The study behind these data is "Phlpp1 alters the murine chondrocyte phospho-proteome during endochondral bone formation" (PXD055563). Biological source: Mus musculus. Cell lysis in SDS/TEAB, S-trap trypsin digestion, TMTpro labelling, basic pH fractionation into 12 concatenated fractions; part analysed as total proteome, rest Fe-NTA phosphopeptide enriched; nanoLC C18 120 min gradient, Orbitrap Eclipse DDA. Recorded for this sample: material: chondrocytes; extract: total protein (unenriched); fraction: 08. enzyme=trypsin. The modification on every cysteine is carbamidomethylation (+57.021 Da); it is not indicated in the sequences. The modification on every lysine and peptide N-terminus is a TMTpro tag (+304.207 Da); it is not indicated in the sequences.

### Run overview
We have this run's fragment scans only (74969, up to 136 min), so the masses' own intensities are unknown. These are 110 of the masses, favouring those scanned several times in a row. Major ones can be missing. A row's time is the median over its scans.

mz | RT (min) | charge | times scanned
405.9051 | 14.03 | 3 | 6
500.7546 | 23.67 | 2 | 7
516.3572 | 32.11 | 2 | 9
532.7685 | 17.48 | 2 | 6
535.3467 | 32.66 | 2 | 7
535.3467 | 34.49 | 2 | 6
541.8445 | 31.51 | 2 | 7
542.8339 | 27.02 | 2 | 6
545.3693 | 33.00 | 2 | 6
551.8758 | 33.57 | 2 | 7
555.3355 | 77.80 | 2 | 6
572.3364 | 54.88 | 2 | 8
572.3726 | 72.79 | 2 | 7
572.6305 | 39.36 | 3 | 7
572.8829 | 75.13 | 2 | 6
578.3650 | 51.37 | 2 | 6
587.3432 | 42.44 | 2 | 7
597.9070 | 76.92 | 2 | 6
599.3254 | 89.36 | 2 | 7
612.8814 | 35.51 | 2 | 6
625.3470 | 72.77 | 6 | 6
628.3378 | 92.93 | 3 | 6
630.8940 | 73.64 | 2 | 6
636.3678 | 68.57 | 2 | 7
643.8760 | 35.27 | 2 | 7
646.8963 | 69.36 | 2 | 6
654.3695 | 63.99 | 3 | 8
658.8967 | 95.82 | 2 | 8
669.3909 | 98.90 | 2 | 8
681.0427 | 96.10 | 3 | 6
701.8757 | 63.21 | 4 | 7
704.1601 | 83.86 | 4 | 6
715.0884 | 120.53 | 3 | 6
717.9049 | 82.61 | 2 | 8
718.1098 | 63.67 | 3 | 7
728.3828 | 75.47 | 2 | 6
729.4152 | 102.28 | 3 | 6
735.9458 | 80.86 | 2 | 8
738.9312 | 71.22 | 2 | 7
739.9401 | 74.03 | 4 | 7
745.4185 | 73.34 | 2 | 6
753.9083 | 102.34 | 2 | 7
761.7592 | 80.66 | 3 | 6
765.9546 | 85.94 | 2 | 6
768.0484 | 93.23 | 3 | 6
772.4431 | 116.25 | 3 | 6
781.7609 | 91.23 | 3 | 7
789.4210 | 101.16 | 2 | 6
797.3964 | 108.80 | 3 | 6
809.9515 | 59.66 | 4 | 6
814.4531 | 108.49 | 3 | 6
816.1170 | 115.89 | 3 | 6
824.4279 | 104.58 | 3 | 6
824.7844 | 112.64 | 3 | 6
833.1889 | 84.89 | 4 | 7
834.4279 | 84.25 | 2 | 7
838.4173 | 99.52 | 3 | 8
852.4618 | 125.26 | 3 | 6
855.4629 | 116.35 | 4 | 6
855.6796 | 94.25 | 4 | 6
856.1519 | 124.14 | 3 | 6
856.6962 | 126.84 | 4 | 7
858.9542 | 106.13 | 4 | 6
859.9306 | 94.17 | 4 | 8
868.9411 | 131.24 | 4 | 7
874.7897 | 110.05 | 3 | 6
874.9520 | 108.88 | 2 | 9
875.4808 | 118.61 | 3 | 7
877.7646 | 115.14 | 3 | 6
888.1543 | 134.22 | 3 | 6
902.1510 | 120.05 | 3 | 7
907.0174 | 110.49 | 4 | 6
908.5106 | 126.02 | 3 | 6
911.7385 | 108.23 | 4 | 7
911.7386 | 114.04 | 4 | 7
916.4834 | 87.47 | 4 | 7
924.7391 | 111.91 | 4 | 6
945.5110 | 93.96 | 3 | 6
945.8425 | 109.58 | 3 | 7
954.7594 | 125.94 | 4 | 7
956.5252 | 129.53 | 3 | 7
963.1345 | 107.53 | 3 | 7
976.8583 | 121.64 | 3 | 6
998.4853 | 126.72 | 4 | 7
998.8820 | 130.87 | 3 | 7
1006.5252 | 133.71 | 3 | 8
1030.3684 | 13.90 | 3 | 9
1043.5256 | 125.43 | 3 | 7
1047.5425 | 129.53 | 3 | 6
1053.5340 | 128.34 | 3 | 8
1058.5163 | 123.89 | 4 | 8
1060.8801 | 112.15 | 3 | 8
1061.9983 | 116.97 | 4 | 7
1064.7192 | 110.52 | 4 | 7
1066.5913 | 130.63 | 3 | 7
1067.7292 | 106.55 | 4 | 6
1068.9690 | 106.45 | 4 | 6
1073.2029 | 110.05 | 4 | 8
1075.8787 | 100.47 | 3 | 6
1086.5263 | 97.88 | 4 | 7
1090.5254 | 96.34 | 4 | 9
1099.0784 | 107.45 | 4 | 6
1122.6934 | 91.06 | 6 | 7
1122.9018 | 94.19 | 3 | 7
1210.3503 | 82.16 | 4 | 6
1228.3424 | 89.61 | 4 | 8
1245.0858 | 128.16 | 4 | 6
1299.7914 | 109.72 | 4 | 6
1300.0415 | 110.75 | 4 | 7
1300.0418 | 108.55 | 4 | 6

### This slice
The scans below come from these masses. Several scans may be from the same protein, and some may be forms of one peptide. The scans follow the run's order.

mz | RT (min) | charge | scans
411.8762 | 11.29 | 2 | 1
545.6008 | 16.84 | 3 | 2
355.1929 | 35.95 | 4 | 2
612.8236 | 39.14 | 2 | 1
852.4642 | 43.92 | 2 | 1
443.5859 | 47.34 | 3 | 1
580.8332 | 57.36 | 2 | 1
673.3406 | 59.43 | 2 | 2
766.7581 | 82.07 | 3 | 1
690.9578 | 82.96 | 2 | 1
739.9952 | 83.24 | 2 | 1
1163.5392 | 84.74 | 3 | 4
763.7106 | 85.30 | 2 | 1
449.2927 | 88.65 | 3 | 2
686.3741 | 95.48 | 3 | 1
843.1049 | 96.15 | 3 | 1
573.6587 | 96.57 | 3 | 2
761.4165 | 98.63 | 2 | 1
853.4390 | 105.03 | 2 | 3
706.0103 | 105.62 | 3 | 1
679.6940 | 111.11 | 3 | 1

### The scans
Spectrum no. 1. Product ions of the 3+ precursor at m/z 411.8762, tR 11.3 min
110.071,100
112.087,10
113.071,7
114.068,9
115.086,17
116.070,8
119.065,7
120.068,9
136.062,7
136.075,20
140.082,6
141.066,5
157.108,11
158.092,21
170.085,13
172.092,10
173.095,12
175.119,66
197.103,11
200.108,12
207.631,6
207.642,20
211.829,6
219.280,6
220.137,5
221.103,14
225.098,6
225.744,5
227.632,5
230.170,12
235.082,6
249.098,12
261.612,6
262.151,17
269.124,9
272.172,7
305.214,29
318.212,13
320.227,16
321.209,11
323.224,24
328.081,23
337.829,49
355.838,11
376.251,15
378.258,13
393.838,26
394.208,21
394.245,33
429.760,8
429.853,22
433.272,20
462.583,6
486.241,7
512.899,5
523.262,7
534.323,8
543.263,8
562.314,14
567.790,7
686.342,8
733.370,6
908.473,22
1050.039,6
Explained peaks: {"175.119": "y1", "262.151": "y2", "200.108": "y3++", "486.241": "y4", "543.263": "y5", "376.251": "b1", "433.272": "b2", "562.314": "b3", "157.108": "y1-H2O", "158.092": "y1-NH3", "534.323": "a3", "110.071": "imm(H)", "112.087": "imm(R-NH3)", "305.214": "tag ion"}
Leading candidate: AGEEGSHSR (high, 99%)
Protein: NAD-dependent protein deacetylase sirtuin-7 (Sirt7, Q8BKJ9)

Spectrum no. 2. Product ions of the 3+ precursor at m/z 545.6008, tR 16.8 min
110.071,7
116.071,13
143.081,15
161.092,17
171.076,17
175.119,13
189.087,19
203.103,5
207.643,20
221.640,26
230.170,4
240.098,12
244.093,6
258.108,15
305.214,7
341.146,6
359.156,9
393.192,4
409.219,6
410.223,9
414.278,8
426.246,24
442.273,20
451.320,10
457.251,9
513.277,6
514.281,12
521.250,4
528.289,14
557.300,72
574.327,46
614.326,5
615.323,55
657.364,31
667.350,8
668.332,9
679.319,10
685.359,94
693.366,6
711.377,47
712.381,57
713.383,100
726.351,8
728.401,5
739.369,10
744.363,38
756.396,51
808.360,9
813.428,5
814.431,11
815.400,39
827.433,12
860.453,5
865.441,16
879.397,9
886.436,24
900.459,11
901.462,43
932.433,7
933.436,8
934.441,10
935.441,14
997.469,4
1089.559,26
Explained peaks: {"175.119": "y1", "393.192": "y3", "521.250": "y4", "679.319": "y6", "808.360": "y7", "879.397": "y8", "442.273": "b1", "221.640": "b1++", "557.300": "b2", "685.359": "b3", "756.396": "b4", "827.433": "b5", "457.251": "y4-CH4SO", "528.289": "y5-CH4SO", "615.323": "y6-CH4SO", "744.363": "y7-CH4SO", "815.400": "y8-CH4SO", "886.436": "y9-CH4SO", "932.433": "y9-H2O", "667.350": "b3-H2O", "668.332": "b3-NH3", "739.369": "b4-NH3", "414.278": "a1", "657.364": "a3", "728.401": "a4", "359.156": "int AAES", "110.071": "imm(H)", "305.214": "tag ion", "933.436": "y9-H2O iso1"}
Leading candidate: HDQAAESAQAM(ox)R (high, 99%)
Protein: Golgb1 protein (Golgb1, B2RWW2)

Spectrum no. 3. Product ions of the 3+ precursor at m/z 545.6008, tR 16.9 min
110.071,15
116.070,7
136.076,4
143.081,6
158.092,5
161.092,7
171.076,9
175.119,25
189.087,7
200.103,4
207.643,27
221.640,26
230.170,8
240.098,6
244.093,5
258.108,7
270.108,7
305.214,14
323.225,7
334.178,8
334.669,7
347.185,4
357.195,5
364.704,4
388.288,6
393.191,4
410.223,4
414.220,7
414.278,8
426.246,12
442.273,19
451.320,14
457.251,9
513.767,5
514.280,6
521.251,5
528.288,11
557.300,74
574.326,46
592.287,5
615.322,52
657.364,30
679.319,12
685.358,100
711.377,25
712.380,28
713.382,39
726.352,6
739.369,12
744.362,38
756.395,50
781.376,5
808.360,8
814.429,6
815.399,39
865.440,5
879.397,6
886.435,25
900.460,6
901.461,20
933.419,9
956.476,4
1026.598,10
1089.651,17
Same precursor as scan 2 and at about the same time. The peaks in common include scan 2's b3, b4, y1, y3, y4, y6, y7 and y8.
Explained peaks: {"175.119": "y1", "393.191": "y3", "521.251": "y4", "592.287": "y5", "679.319": "y6", "808.360": "y7", "879.397": "y8", "442.273": "b1", "221.640": "b1++", "557.300": "b2", "685.358": "b3", "756.395": "b4", "414.220": "b5++", "956.476": "b6", "158.092": "y1-NH3", "457.251": "y4-CH4SO", "528.288": "y5-CH4SO", "615.322": "y6-CH4SO", "744.362": "y7-CH4SO", "815.399": "y8-CH4SO", "886.435": "y9-CH4SO", "334.178": "b3-H2O++", "334.669": "b3-NH3++", "739.369": "b4-NH3", "414.278": "a1", "657.364": "a3", "143.081": "int AA", "200.103": "int QA", "244.093": "int DQ", "110.071": "imm(H)", "305.214": "tag ion"}
Leading candidate: HDQAAESAQAM(ox)R (high, 99%)
Protein: Golgb1 protein (Golgb1, B2RWW2)

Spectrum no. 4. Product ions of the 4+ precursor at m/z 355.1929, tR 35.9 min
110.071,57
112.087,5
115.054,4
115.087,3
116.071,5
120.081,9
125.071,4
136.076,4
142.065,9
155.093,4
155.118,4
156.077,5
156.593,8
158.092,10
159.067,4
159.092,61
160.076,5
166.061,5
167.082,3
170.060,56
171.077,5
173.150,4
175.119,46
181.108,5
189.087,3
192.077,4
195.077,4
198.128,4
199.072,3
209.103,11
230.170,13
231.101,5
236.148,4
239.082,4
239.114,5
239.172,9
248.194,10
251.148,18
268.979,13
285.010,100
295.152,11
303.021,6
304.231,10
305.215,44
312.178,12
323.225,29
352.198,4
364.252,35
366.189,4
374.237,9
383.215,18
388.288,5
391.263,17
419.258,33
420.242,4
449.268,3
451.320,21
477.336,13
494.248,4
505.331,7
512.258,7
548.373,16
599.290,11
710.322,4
Explained peaks: {"175.119": "y1", "312.178": "y2", "156.593": "y2++", "383.215": "y3", "512.258": "y4", "599.290": "y5", "158.092": "y1-NH3", "295.152": "y2-NH3", "366.189": "y3-NH3", "494.248": "y4-H2O", "710.322": "y6-NH3", "110.071": "imm(H)", "112.087": "imm(R-NH3)", "159.092": "imm(W)", "305.215": "tag ion"}
Leading candidate: WSLQSEAHR (high, 99%)
Protein: Fascin (Fscn1, Q61553)

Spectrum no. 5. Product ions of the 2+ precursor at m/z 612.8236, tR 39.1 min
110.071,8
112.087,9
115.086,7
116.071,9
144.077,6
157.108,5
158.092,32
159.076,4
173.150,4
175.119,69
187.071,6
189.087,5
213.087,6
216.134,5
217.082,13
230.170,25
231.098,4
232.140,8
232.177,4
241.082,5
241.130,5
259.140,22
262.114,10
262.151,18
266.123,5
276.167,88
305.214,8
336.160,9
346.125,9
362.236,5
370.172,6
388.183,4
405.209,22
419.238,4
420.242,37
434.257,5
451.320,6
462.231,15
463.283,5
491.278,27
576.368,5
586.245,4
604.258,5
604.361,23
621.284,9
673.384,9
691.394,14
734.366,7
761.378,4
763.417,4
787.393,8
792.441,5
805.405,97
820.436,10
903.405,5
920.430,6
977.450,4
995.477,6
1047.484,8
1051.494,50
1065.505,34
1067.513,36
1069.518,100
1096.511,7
Explained peaks: {"175.119": "y1", "276.167": "y2", "405.209": "y3", "621.284": "y5", "734.366": "y6", "805.405": "y7", "420.242": "b1", "491.278": "b2", "604.361": "b3", "691.394": "b4", "820.436": "b5", "157.108": "y1-H2O", "158.092": "y1-NH3", "259.140": "y2-NH3", "388.183": "y3-NH3", "604.258": "y5-NH3", "787.393": "y7-H2O", "673.384": "b4-H2O", "463.283": "a2", "576.368": "a3", "792.441": "a5", "189.087": "int SE-CO", "213.087": "int ET-H2O", "217.082": "int SE", "231.098": "int ET", "346.125": "int SEE", "112.087": "imm(R-NH3)", "305.214": "tag ion"}
Leading candidate: DALSEETR (high, 99%)
Protein: Golgb1 protein (Golgb1, B2RWW2)

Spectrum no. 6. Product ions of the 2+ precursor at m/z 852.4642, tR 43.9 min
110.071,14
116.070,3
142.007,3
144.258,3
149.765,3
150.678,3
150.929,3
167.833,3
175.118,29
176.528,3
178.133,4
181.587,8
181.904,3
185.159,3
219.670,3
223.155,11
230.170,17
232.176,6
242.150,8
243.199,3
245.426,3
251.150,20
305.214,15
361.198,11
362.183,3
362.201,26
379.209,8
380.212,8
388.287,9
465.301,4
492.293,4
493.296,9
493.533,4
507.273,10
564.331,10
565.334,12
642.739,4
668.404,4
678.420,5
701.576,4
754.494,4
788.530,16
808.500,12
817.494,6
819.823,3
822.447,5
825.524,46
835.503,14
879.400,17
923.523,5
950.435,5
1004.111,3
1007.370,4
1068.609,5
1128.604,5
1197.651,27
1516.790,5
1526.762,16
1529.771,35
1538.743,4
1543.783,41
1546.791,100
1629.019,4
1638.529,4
Explained peaks: {"175.118": "y1", "754.494": "y3", "825.524": "y4", "1068.609": "y6", "1197.651": "y7", "507.273": "b2", "879.400": "b5", "950.435": "b6", "808.500": "y4-NH3", "923.523": "y5-NH3", "305.214": "tag ion"}
Leading candidate: SDEQDAFKR (fairly high, 95%)
Protein: a variant or close relative of Prolyl 4-hydroxylase subunit alpha-2 (P4ha2, Q60716)

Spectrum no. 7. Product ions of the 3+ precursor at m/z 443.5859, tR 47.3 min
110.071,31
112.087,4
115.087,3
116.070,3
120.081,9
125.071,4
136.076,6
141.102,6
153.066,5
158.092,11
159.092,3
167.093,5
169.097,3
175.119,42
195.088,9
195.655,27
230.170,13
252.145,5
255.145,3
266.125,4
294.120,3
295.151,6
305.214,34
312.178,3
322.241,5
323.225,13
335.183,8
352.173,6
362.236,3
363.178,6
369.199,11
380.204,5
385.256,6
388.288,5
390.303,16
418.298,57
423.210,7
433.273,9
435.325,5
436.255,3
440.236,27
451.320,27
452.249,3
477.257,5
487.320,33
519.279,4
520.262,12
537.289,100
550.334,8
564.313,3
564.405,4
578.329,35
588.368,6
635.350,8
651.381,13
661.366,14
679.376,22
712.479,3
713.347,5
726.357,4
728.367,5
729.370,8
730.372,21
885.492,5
Explained peaks: {"175.119": "y1", "312.178": "y2", "369.199": "y3", "440.236": "y4", "537.289": "y5", "418.298": "b1", "578.329": "b2", "679.376": "b3", "158.092": "y1-NH3", "295.151": "y2-NH3", "352.173": "y3-NH3", "423.210": "y4-NH3", "520.262": "y5-NH3", "661.366": "b3-H2O", "390.303": "a1", "550.334": "a2", "651.381": "a3", "141.102": "int PA-CO", "167.093": "int GH-CO", "169.097": "int PA", "195.088": "int GH", "266.125": "int AGH", "363.178": "int PAGH", "110.071": "imm(H)", "112.087": "imm(R-NH3)", "305.214": "tag ion"}
Leading candidate: ICTLPAGHR (high, 99%)
Protein: Methionine--tRNA ligase, cytoplasmic (Mars1, Q68FL6)

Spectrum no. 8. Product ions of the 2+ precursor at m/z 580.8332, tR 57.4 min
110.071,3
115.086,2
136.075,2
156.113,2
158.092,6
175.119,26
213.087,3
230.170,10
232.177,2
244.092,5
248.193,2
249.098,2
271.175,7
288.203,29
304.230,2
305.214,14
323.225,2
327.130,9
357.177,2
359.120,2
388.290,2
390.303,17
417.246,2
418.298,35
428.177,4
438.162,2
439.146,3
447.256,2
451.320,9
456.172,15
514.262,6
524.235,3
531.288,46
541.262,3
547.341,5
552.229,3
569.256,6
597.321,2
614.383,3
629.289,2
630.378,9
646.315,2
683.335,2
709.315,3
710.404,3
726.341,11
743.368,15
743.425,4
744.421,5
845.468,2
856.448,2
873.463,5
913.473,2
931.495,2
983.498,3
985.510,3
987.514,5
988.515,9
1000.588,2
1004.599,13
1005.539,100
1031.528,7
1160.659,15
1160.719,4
Explained peaks: {"175.119": "y1", "288.203": "y2", "417.246": "y3", "531.288": "y4", "646.315": "y5", "743.368": "y6", "418.298": "b1", "630.378": "b3", "744.421": "b4", "873.463": "b5", "158.092": "y1-NH3", "271.175": "y2-NH3", "514.262": "y4-NH3", "629.289": "y5-NH3", "726.341": "y6-NH3", "390.303": "a1", "845.468": "a5", "1160.659": "precursor", "213.087": "int PD", "244.092": "int NE", "327.130": "int PDN", "357.177": "int NEL", "359.120": "int DNE", "456.172": "int PDNE", "569.256": "int PDNEL", "305.214": "tag ion"}
Leading candidate: LPDNELR (high, 99%)
Protein: Vasorin (Vasn, Q9CZT5)

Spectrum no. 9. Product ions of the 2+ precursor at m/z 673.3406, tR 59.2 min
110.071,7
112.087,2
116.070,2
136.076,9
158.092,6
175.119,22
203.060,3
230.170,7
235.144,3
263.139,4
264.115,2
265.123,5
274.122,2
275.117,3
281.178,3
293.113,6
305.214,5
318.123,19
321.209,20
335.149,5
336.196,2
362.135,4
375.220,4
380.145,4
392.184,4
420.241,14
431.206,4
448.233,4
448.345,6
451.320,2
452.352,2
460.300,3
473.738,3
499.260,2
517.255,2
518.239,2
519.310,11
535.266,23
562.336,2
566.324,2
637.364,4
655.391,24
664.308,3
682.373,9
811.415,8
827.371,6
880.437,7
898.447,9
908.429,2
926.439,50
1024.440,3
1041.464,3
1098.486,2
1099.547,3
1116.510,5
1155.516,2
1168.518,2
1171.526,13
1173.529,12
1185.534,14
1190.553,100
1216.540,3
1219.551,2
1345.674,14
Explained peaks: {"175.119": "y1", "335.149": "y2", "448.233": "y3", "535.266": "y4", "664.308": "y5", "827.371": "y6", "926.439": "y7", "420.241": "b1", "519.310": "b2", "682.373": "b3", "811.415": "b4", "898.447": "b5", "158.092": "y1-NH3", "318.123": "y2-NH3", "431.206": "y3-NH3", "517.255": "y4-H2O", "518.239": "y4-NH3", "908.429": "y7-H2O", "880.437": "b5-H2O", "1345.674": "precursor", "235.144": "int VY-CO", "263.139": "int VY", "274.122": "int LC", "293.113": "int YE", "362.135": "int YES-H2O", "380.145": "int YES", "392.184": "int VYE", "112.087": "imm(R-NH3)", "136.076": "imm(Y)", "305.214": "tag ion"}
Leading candidate: DVYESLCR (high, 99%)
Protein: Prolyl 4-hydroxylase subunit alpha-2 (P4ha2, Q60716)

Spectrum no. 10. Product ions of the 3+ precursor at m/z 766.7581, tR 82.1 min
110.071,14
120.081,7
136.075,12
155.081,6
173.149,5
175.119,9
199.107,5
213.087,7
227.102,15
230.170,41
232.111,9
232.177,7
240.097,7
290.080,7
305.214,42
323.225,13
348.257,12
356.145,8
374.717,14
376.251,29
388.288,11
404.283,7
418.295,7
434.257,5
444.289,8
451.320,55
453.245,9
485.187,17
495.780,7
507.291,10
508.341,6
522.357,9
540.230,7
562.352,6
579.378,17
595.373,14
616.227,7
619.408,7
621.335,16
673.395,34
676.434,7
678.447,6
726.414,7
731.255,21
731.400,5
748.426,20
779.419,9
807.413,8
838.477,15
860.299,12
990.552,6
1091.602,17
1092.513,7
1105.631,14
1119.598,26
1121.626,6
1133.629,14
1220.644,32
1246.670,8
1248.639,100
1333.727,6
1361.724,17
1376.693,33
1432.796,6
Explained peaks: {"451.320": "y1", "579.378": "y2", "678.447": "y3", "838.477": "y4", "748.426": "b4", "374.717": "b4++", "990.552": "b6", "495.780": "b6++", "1119.598": "b7", "1248.639": "b8", "1361.724": "b9", "731.400": "b4-NH3", "1091.602": "a7", "1220.644": "a8", "1333.727": "a9", "305.214": "tag ion"}
Leading candidate: RTADLEEELVCVQK (high, 99%)
Protein: Golgb1 protein (Golgb1, B2RWW2)
Likely interfering peptide: AMNWMSGK, charge 2, m/z 766.91; its peaks: b2 507.291, y2 508.341, y3 595.373, b3 621.335, y4 726.414, b4 807.413

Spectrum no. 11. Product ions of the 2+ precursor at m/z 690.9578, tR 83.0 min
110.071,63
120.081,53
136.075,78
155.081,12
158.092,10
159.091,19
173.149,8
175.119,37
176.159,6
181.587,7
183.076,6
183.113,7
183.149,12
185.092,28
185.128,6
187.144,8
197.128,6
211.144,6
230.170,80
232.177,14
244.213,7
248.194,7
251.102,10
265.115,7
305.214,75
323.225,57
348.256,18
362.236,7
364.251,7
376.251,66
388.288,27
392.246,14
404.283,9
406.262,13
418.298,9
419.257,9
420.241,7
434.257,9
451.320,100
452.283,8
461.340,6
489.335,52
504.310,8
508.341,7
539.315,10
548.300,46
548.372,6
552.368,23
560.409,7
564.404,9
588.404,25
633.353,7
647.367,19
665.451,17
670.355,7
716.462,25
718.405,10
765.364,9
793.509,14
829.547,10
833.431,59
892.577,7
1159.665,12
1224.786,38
Explained peaks: {"451.320": "y1", "552.368": "y2", "665.451": "y3", "793.509": "y4", "892.577": "y5", "376.251": "b1", "489.335": "b2", "588.404": "b3", "716.462": "b4", "829.547": "b5", "348.256": "a1", "461.340": "a2", "560.409": "a3", "305.214": "tag ion"}
Leading candidate: ALVQLTK (high, 99%)
Protein: Gem (Nuclear organelle) associated protein 4 (Gemin4, Q6P6L6)

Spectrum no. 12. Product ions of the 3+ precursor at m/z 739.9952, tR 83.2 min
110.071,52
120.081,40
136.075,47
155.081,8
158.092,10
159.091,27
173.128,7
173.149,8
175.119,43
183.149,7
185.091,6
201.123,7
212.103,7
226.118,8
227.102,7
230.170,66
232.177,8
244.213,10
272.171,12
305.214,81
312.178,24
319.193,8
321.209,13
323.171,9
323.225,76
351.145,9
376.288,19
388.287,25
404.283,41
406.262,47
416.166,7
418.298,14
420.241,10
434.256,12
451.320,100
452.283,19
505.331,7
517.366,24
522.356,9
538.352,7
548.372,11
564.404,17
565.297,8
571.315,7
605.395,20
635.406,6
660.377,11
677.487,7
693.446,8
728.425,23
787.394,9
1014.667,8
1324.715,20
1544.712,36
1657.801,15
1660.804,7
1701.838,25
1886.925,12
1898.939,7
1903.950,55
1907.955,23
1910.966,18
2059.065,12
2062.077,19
Explained peaks: no assignments
Leading candidate: none found

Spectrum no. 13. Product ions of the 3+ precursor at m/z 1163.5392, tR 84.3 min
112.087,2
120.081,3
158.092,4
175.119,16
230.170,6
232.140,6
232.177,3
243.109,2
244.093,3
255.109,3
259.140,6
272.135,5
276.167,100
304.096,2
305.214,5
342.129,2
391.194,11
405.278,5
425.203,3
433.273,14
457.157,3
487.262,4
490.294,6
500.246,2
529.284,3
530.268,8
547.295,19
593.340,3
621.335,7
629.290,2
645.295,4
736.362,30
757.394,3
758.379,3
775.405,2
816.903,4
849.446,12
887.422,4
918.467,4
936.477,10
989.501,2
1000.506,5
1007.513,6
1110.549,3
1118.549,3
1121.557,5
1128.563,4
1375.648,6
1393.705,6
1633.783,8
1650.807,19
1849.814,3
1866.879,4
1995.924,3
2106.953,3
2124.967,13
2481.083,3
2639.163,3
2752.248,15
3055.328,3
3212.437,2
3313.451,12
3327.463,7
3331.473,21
Explained peaks: {"175.119": "y1", "276.167": "y2", "391.194": "y3", "547.295": "y4", "775.405": "y6", "1393.705": "y11", "1650.807": "y13", "1866.879": "y15", "1995.924": "y16", "2124.967": "y17", "433.273": "b1", "490.294": "b2", "621.335": "b3", "736.362": "b4", "849.446": "b5", "936.477": "b6", "1007.513": "b7", "1121.557": "b8", "158.092": "y1-NH3", "259.140": "y2-NH3", "529.284": "y4-H2O", "530.268": "y4-NH3", "645.295": "y5-NH3", "757.394": "y6-H2O", "758.379": "y6-NH3", "887.422": "y7-NH3", "1000.506": "y8-NH3", "1128.563": "y9-NH3", "1633.783": "y13-NH3", "816.903": "y13-H2O++", "2106.953": "y17-H2O", "918.467": "b6-H2O", "989.501": "b7-H2O", "405.278": "a1", "593.340": "a3", "243.109": "int NQ", "244.093": "int QD", "272.135": "int DR", "304.096": "int GMD", "500.246": "int IDRD", "112.087": "imm(R-NH3)", "120.081": "imm(F)", "305.214": "tag ion"}
Leading candidate: QGMDLSANQDEETDQETFQLEIDRDTR (high, 99%)
Protein: Fascin (Fscn1, Q61553)

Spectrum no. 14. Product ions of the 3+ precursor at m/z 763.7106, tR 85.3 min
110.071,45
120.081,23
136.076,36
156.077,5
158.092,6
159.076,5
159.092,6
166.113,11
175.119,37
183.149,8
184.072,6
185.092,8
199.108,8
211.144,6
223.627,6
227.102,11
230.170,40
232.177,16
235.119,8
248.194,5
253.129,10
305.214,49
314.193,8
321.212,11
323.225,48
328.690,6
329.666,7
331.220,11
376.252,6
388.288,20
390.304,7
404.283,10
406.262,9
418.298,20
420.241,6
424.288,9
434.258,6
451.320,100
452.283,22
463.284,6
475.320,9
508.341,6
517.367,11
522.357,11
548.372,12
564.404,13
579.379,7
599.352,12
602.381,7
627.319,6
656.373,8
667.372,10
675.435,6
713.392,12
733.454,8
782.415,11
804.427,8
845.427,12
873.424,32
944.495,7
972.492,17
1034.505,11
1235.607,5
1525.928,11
Explained peaks: {"175.119": "y1", "331.220": "y2", "166.113": "y2++", "223.627": "y3++", "329.666": "y5++", "452.283": "b1", "599.352": "b2", "656.373": "b3", "713.392": "b4", "873.424": "b5", "972.492": "b6", "158.092": "y1-NH3", "314.193": "y2-NH3", "424.288": "a1", "845.427": "a5", "944.495": "a6", "120.081": "imm(F)", "305.214": "tag ion"}
Leading candidate: FFGGCVPEM(ox)ALTPDDRR picked at isotope +1 (medium, 80%); or FFGGCVP(ox)EMALTPDDRR picked at isotope +1 (very low, 15%)
Protein: Methionine--tRNA ligase, cytoplasmic (Mars1, Q68FL6)

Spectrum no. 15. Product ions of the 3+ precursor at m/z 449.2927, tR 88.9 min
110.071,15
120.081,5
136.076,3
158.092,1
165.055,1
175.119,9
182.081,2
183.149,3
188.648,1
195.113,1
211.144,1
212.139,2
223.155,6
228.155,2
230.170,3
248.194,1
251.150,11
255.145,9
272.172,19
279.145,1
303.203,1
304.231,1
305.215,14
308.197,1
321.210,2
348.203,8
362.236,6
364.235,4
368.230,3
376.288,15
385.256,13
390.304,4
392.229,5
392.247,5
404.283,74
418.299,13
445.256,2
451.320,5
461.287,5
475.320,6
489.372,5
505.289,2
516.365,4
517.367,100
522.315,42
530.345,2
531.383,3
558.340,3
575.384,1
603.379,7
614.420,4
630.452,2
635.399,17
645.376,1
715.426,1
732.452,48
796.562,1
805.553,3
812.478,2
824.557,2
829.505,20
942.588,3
Explained peaks: {"175.119": "y1", "272.172": "y2", "385.256": "y3", "522.315": "y4", "635.399": "y5", "732.452": "y6", "829.505": "y7", "942.588": "y8", "404.283": "b1", "517.367": "b2", "614.420": "b3", "824.557": "b5", "158.092": "y1-NH3", "255.145": "y2-NH3", "368.230": "y3-NH3", "505.289": "y4-NH3", "715.426": "y6-NH3", "812.478": "y7-NH3", "376.288": "a1", "489.372": "a2", "796.562": "a5", "183.149": "int LP-CO", "195.113": "int PP", "211.144": "int LP", "223.155": "int LH-CO", "251.150": "int LH", "308.197": "int LPP", "348.203": "int PLH", "364.235": "int LHL", "445.256": "int PPLH", "461.287": "int PLHL", "558.340": "int PPLHL", "110.071": "imm(H)", "305.215": "tag ion"}
Leading candidate: VLPPLHLPR (high, 99%)
Protein: Vasorin (Vasn, Q9CZT5)

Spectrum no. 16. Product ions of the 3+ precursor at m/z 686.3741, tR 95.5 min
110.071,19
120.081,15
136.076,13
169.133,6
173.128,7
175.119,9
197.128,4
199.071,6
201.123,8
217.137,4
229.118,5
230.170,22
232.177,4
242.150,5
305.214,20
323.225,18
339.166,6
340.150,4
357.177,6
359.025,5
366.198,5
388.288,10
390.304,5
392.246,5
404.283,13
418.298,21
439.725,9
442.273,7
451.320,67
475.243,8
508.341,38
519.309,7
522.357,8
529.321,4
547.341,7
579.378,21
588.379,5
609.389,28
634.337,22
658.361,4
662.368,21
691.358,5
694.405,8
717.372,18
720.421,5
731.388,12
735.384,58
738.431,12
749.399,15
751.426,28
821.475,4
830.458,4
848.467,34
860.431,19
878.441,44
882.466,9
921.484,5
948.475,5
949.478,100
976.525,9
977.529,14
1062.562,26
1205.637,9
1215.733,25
Explained peaks: {"451.320": "y1", "522.357": "y2", "579.378": "y3", "694.405": "y4", "751.426": "y5", "882.466": "y6", "418.298": "b1", "547.341": "b2", "662.368": "b3", "749.399": "b4", "878.441": "b5", "949.478": "b6", "1062.562": "b7", "731.388": "b4-H2O", "860.431": "b5-H2O", "390.304": "a1", "921.484": "a6", "305.214": "tag ion"}
Leading candidate: LEDSEAILMGDGAK (high, 99%)
Protein: Golgb1 protein (Golgb1, B2RWW2)

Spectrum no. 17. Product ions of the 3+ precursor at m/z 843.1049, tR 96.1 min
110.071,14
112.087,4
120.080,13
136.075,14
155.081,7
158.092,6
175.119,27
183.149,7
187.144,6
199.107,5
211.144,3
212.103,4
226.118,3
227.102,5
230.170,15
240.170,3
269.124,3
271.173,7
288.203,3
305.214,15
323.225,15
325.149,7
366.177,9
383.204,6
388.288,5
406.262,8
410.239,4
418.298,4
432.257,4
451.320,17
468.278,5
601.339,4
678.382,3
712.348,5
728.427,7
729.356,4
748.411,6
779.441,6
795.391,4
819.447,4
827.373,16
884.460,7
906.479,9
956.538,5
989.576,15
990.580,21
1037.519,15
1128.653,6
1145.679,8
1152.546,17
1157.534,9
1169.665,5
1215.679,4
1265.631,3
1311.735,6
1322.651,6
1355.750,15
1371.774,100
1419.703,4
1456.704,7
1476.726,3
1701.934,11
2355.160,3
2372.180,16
Explained peaks: {"175.119": "y1", "288.203": "y2", "779.441": "y7", "989.576": "y9", "1145.679": "y10", "1371.774": "y12", "468.278": "b1", "712.348": "b3", "827.373": "b4", "158.092": "y1-NH3", "1128.653": "y10-NH3", "383.204": "int PER", "601.339": "int PLSFGV", "112.087": "imm(R-NH3)", "120.080": "imm(F)", "136.075": "imm(Y)", "305.214": "tag ion"}
Leading candidate: YEDDITDPERPLSFGVTLR (high, 99%)
Protein: Intermembrane lipid transfer protein VPS13C (Vps13c, Q8BX70)

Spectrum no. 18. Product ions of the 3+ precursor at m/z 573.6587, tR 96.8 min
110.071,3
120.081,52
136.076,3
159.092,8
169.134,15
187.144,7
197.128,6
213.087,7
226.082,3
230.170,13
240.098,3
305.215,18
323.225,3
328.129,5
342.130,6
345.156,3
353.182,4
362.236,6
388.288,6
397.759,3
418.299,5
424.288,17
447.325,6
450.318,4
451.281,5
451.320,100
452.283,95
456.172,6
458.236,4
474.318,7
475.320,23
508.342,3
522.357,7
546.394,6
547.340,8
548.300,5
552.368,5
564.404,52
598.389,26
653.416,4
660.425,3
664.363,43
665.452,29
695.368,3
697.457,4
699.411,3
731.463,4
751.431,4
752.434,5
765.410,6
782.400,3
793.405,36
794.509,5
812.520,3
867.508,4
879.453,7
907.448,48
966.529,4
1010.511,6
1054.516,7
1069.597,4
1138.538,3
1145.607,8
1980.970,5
Explained peaks: {"451.320": "y1", "564.404": "y2", "665.452": "y3", "812.520": "y4", "452.283": "b1", "664.363": "b3", "793.405": "b4", "907.448": "b5", "1054.516": "b6", "546.394": "y2-H2O", "794.509": "y4-H2O", "397.759": "y4-H2O++", "1138.538": "b7-NH3", "424.288": "a1", "765.410": "a4", "879.453": "a5", "213.087": "int PD", "342.130": "int PDE", "456.172": "int PDEN", "120.081": "imm(F)", "305.215": "tag ion"}
Leading candidate: FPDENFTLK (high, 99%)
Protein: Peptidyl-prolyl cis-trans isomerase F, mitochondrial (Ppif, Q99KR7)

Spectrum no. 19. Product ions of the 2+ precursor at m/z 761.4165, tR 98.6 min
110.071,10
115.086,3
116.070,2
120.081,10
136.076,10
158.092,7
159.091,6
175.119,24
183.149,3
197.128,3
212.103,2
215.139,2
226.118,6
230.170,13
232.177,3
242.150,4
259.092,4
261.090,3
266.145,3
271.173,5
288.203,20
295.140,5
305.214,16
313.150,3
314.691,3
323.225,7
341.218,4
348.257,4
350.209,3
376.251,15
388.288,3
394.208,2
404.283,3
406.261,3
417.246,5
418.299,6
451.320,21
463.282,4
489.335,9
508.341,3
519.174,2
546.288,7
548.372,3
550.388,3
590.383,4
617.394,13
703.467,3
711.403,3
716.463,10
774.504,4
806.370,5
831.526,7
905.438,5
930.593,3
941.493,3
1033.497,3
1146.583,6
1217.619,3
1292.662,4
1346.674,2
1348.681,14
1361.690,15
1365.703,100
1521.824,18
Explained peaks: {"175.119": "y1", "288.203": "y2", "417.246": "y3", "546.288": "y4", "806.370": "y6", "905.438": "y7", "1033.497": "y8", "1146.583": "y9", "376.251": "b1", "489.335": "b2", "617.394": "b3", "716.463": "b4", "158.092": "y1-NH3", "271.173": "y2-NH3", "348.257": "a1", "1521.824": "precursor", "341.218": "int LQV", "519.174": "int MEEE", "305.214": "tag ion"}
Leading candidate: ALQVMEEELR (high, 99%)
Protein: Golgb1 protein (Golgb1, B2RWW2)

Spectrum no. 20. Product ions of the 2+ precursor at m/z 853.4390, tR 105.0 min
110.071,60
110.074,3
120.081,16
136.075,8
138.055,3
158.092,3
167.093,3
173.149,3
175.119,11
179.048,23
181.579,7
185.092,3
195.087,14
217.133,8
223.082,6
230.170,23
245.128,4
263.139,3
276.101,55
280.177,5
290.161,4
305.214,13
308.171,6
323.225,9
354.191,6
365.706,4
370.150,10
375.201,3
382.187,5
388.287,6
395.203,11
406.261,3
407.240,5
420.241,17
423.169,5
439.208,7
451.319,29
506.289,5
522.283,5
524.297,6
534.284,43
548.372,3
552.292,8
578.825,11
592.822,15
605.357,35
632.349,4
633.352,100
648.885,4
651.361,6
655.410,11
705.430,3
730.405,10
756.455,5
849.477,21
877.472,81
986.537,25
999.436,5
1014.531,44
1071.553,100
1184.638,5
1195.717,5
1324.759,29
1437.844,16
Explained peaks: {"179.048": "y1", "276.101": "y2", "423.169": "y3", "420.241": "b1", "534.284": "b2", "633.352": "b3", "730.405": "b4", "877.472": "b5", "1014.531": "b6", "1071.553": "b7", "1184.638": "b8", "592.822": "b8++", "506.289": "a2", "605.357": "a3", "849.477": "a5", "986.537": "a6", "167.093": "int HG-CO", "195.087": "int HG", "217.133": "int PF-CO", "245.128": "int PF", "308.171": "int HGL", "382.187": "int PFH", "407.240": "int HGLV", "439.208": "int PFHG", "552.292": "int PFHGL", "651.361": "int PFHGLV", "110.071": "imm(H)", "120.081": "imm(F)", "305.214": "tag ion"}
Leading candidate: DNVPFHGLVFPC (high, 99%)
Protein: Methionine--tRNA ligase, cytoplasmic (Mars1, Q68FL6)

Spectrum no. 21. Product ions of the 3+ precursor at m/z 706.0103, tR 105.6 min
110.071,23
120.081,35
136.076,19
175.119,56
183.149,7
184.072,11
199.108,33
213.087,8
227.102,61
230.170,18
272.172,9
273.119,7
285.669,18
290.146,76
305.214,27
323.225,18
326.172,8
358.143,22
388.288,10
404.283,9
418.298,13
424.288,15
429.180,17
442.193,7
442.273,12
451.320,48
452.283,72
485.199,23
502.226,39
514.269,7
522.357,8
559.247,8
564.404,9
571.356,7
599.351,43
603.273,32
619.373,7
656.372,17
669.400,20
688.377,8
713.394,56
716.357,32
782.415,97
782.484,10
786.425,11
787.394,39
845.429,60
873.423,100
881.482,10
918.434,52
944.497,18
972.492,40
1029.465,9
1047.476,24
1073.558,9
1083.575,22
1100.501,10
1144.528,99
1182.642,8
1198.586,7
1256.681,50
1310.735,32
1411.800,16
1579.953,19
Explained peaks: {"175.119": "y1", "290.146": "y2", "502.226": "y4", "603.273": "y5", "716.357": "y6", "787.394": "y7", "918.434": "y8", "1047.476": "y9", "1144.528": "y10", "452.283": "b1", "599.351": "b2", "656.372": "b3", "713.394": "b4", "873.423": "b5", "972.492": "b6", "1198.586": "b8", "273.119": "y2-NH3", "485.199": "y4-NH3", "1029.465": "y9-H2O", "424.288": "a1", "571.356": "a2", "845.429": "a5", "944.497": "a6", "199.108": "int TP", "213.087": "int PD", "227.102": "int PE", "326.172": "int VPE", "358.143": "int PEM", "429.180": "int PEMA", "120.081": "imm(F)", "305.214": "tag ion"}
Leading candidate: FFGGCVPEMALTPDDR (high, 99%)
Protein: Methionine--tRNA ligase, cytoplasmic (Mars1, Q68FL6)

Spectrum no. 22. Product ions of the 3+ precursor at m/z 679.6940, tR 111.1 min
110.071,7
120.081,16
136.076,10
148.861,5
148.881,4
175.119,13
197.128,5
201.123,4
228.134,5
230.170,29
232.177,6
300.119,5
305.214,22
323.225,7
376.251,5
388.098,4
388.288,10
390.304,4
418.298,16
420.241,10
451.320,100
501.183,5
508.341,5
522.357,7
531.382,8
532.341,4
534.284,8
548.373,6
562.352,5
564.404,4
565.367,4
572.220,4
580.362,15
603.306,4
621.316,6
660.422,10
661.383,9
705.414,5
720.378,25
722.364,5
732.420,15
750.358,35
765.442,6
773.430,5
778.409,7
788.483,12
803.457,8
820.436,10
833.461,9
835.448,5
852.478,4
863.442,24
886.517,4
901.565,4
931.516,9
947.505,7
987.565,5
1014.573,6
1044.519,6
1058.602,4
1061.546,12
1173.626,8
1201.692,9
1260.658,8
Explained peaks: {"175.119": "y1", "720.378": "y6", "833.461": "y7", "947.505": "y8", "1061.546": "y9", "420.241": "b1", "534.284": "b2", "621.316": "b3", "750.358": "b4", "863.442": "b5", "1044.519": "y9-NH3", "603.306": "b3-H2O", "722.364": "a4", "835.448": "a5", "120.081": "imm(F)", "305.214": "tag ion"}
Leading candidate: N(deam)NSELLNNLGNFINR (fairly high, 95%)
Protein: Methionine--tRNA ligase, cytoplasmic (Mars1, Q68FL6)

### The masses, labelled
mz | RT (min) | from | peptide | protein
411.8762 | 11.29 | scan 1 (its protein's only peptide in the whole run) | AGEEGSHSR | Sirt7 (rests on one peptide)
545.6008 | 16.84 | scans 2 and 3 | HDQAAESAQAM(ox)R | Golgb1
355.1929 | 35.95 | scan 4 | WSLQSEAHR | Fscn1
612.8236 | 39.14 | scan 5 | DALSEETR | Golgb1
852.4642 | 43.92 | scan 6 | SDEQDAFKR | a variant or close relative of P4ha2
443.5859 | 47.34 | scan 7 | ICTLPAGHR | Mars1
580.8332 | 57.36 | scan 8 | LPDNELR | Vasn
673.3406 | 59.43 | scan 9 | DVYESLCR | P4ha2
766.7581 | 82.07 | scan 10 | RTADLEEELVCVQK | Golgb1
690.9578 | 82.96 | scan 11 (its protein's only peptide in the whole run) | ALVQLTK | Gemin4 (rests on one peptide)
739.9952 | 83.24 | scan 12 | not assigned | -
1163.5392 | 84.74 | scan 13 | QGMDLSANQDEETDQETFQLEIDRDTR | Fscn1
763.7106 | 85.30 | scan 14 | FFGGCVPEM(ox)ALTPDDRR picked at isotope +1 (site uncertain) | Mars1
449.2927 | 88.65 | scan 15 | VLPPLHLPR | Vasn
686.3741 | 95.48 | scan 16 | LEDSEAILMGDGAK | Golgb1
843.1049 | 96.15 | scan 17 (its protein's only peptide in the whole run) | YEDDITDPERPLSFGVTLR | Vps13c (rests on one peptide)
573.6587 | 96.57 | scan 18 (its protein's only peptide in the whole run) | FPDENFTLK | Ppif (rests on one peptide)
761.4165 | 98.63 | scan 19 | ALQVMEEELR | Golgb1
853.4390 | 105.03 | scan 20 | DNVPFHGLVFPC | Mars1
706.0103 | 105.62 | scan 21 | FFGGCVPEMALTPDDR | Mars1
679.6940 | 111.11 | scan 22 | N(deam)NSELLNNLGNFINR | Mars1

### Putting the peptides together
- Scans 2, 3, 5, 10, 16 and 19: 5 peptides of Golgb1 protein (Golgb1, B2RWW2). These scans cover residues 418-429, 1738-1745, 1797-1810, 2635-2648 and 2910-2919 of its 3238 residues.
- Scans 4 and 13: 2 peptides of Fascin (Fscn1, Q61553). These scans cover residues 101-109 and 277-303 of its 493 residues.
- Scans 6 and 9: 2 peptides of Prolyl 4-hydroxylase subunit alpha-2 (P4ha2, Q60716) or of its close relatives.
- Scans 7, 14, 20, 21 and 22: 5 peptides of Methionine--tRNA ligase, cytoplasmic (Mars1, Q68FL6). These scans cover residues 557-568, 644-658, 666-682 and 788-796 of its 902 residues.
- Scans 8 and 15: 2 peptides of Vasorin (Vasn, Q9CZT5). These scans cover residues 156-171 of its 673 residues.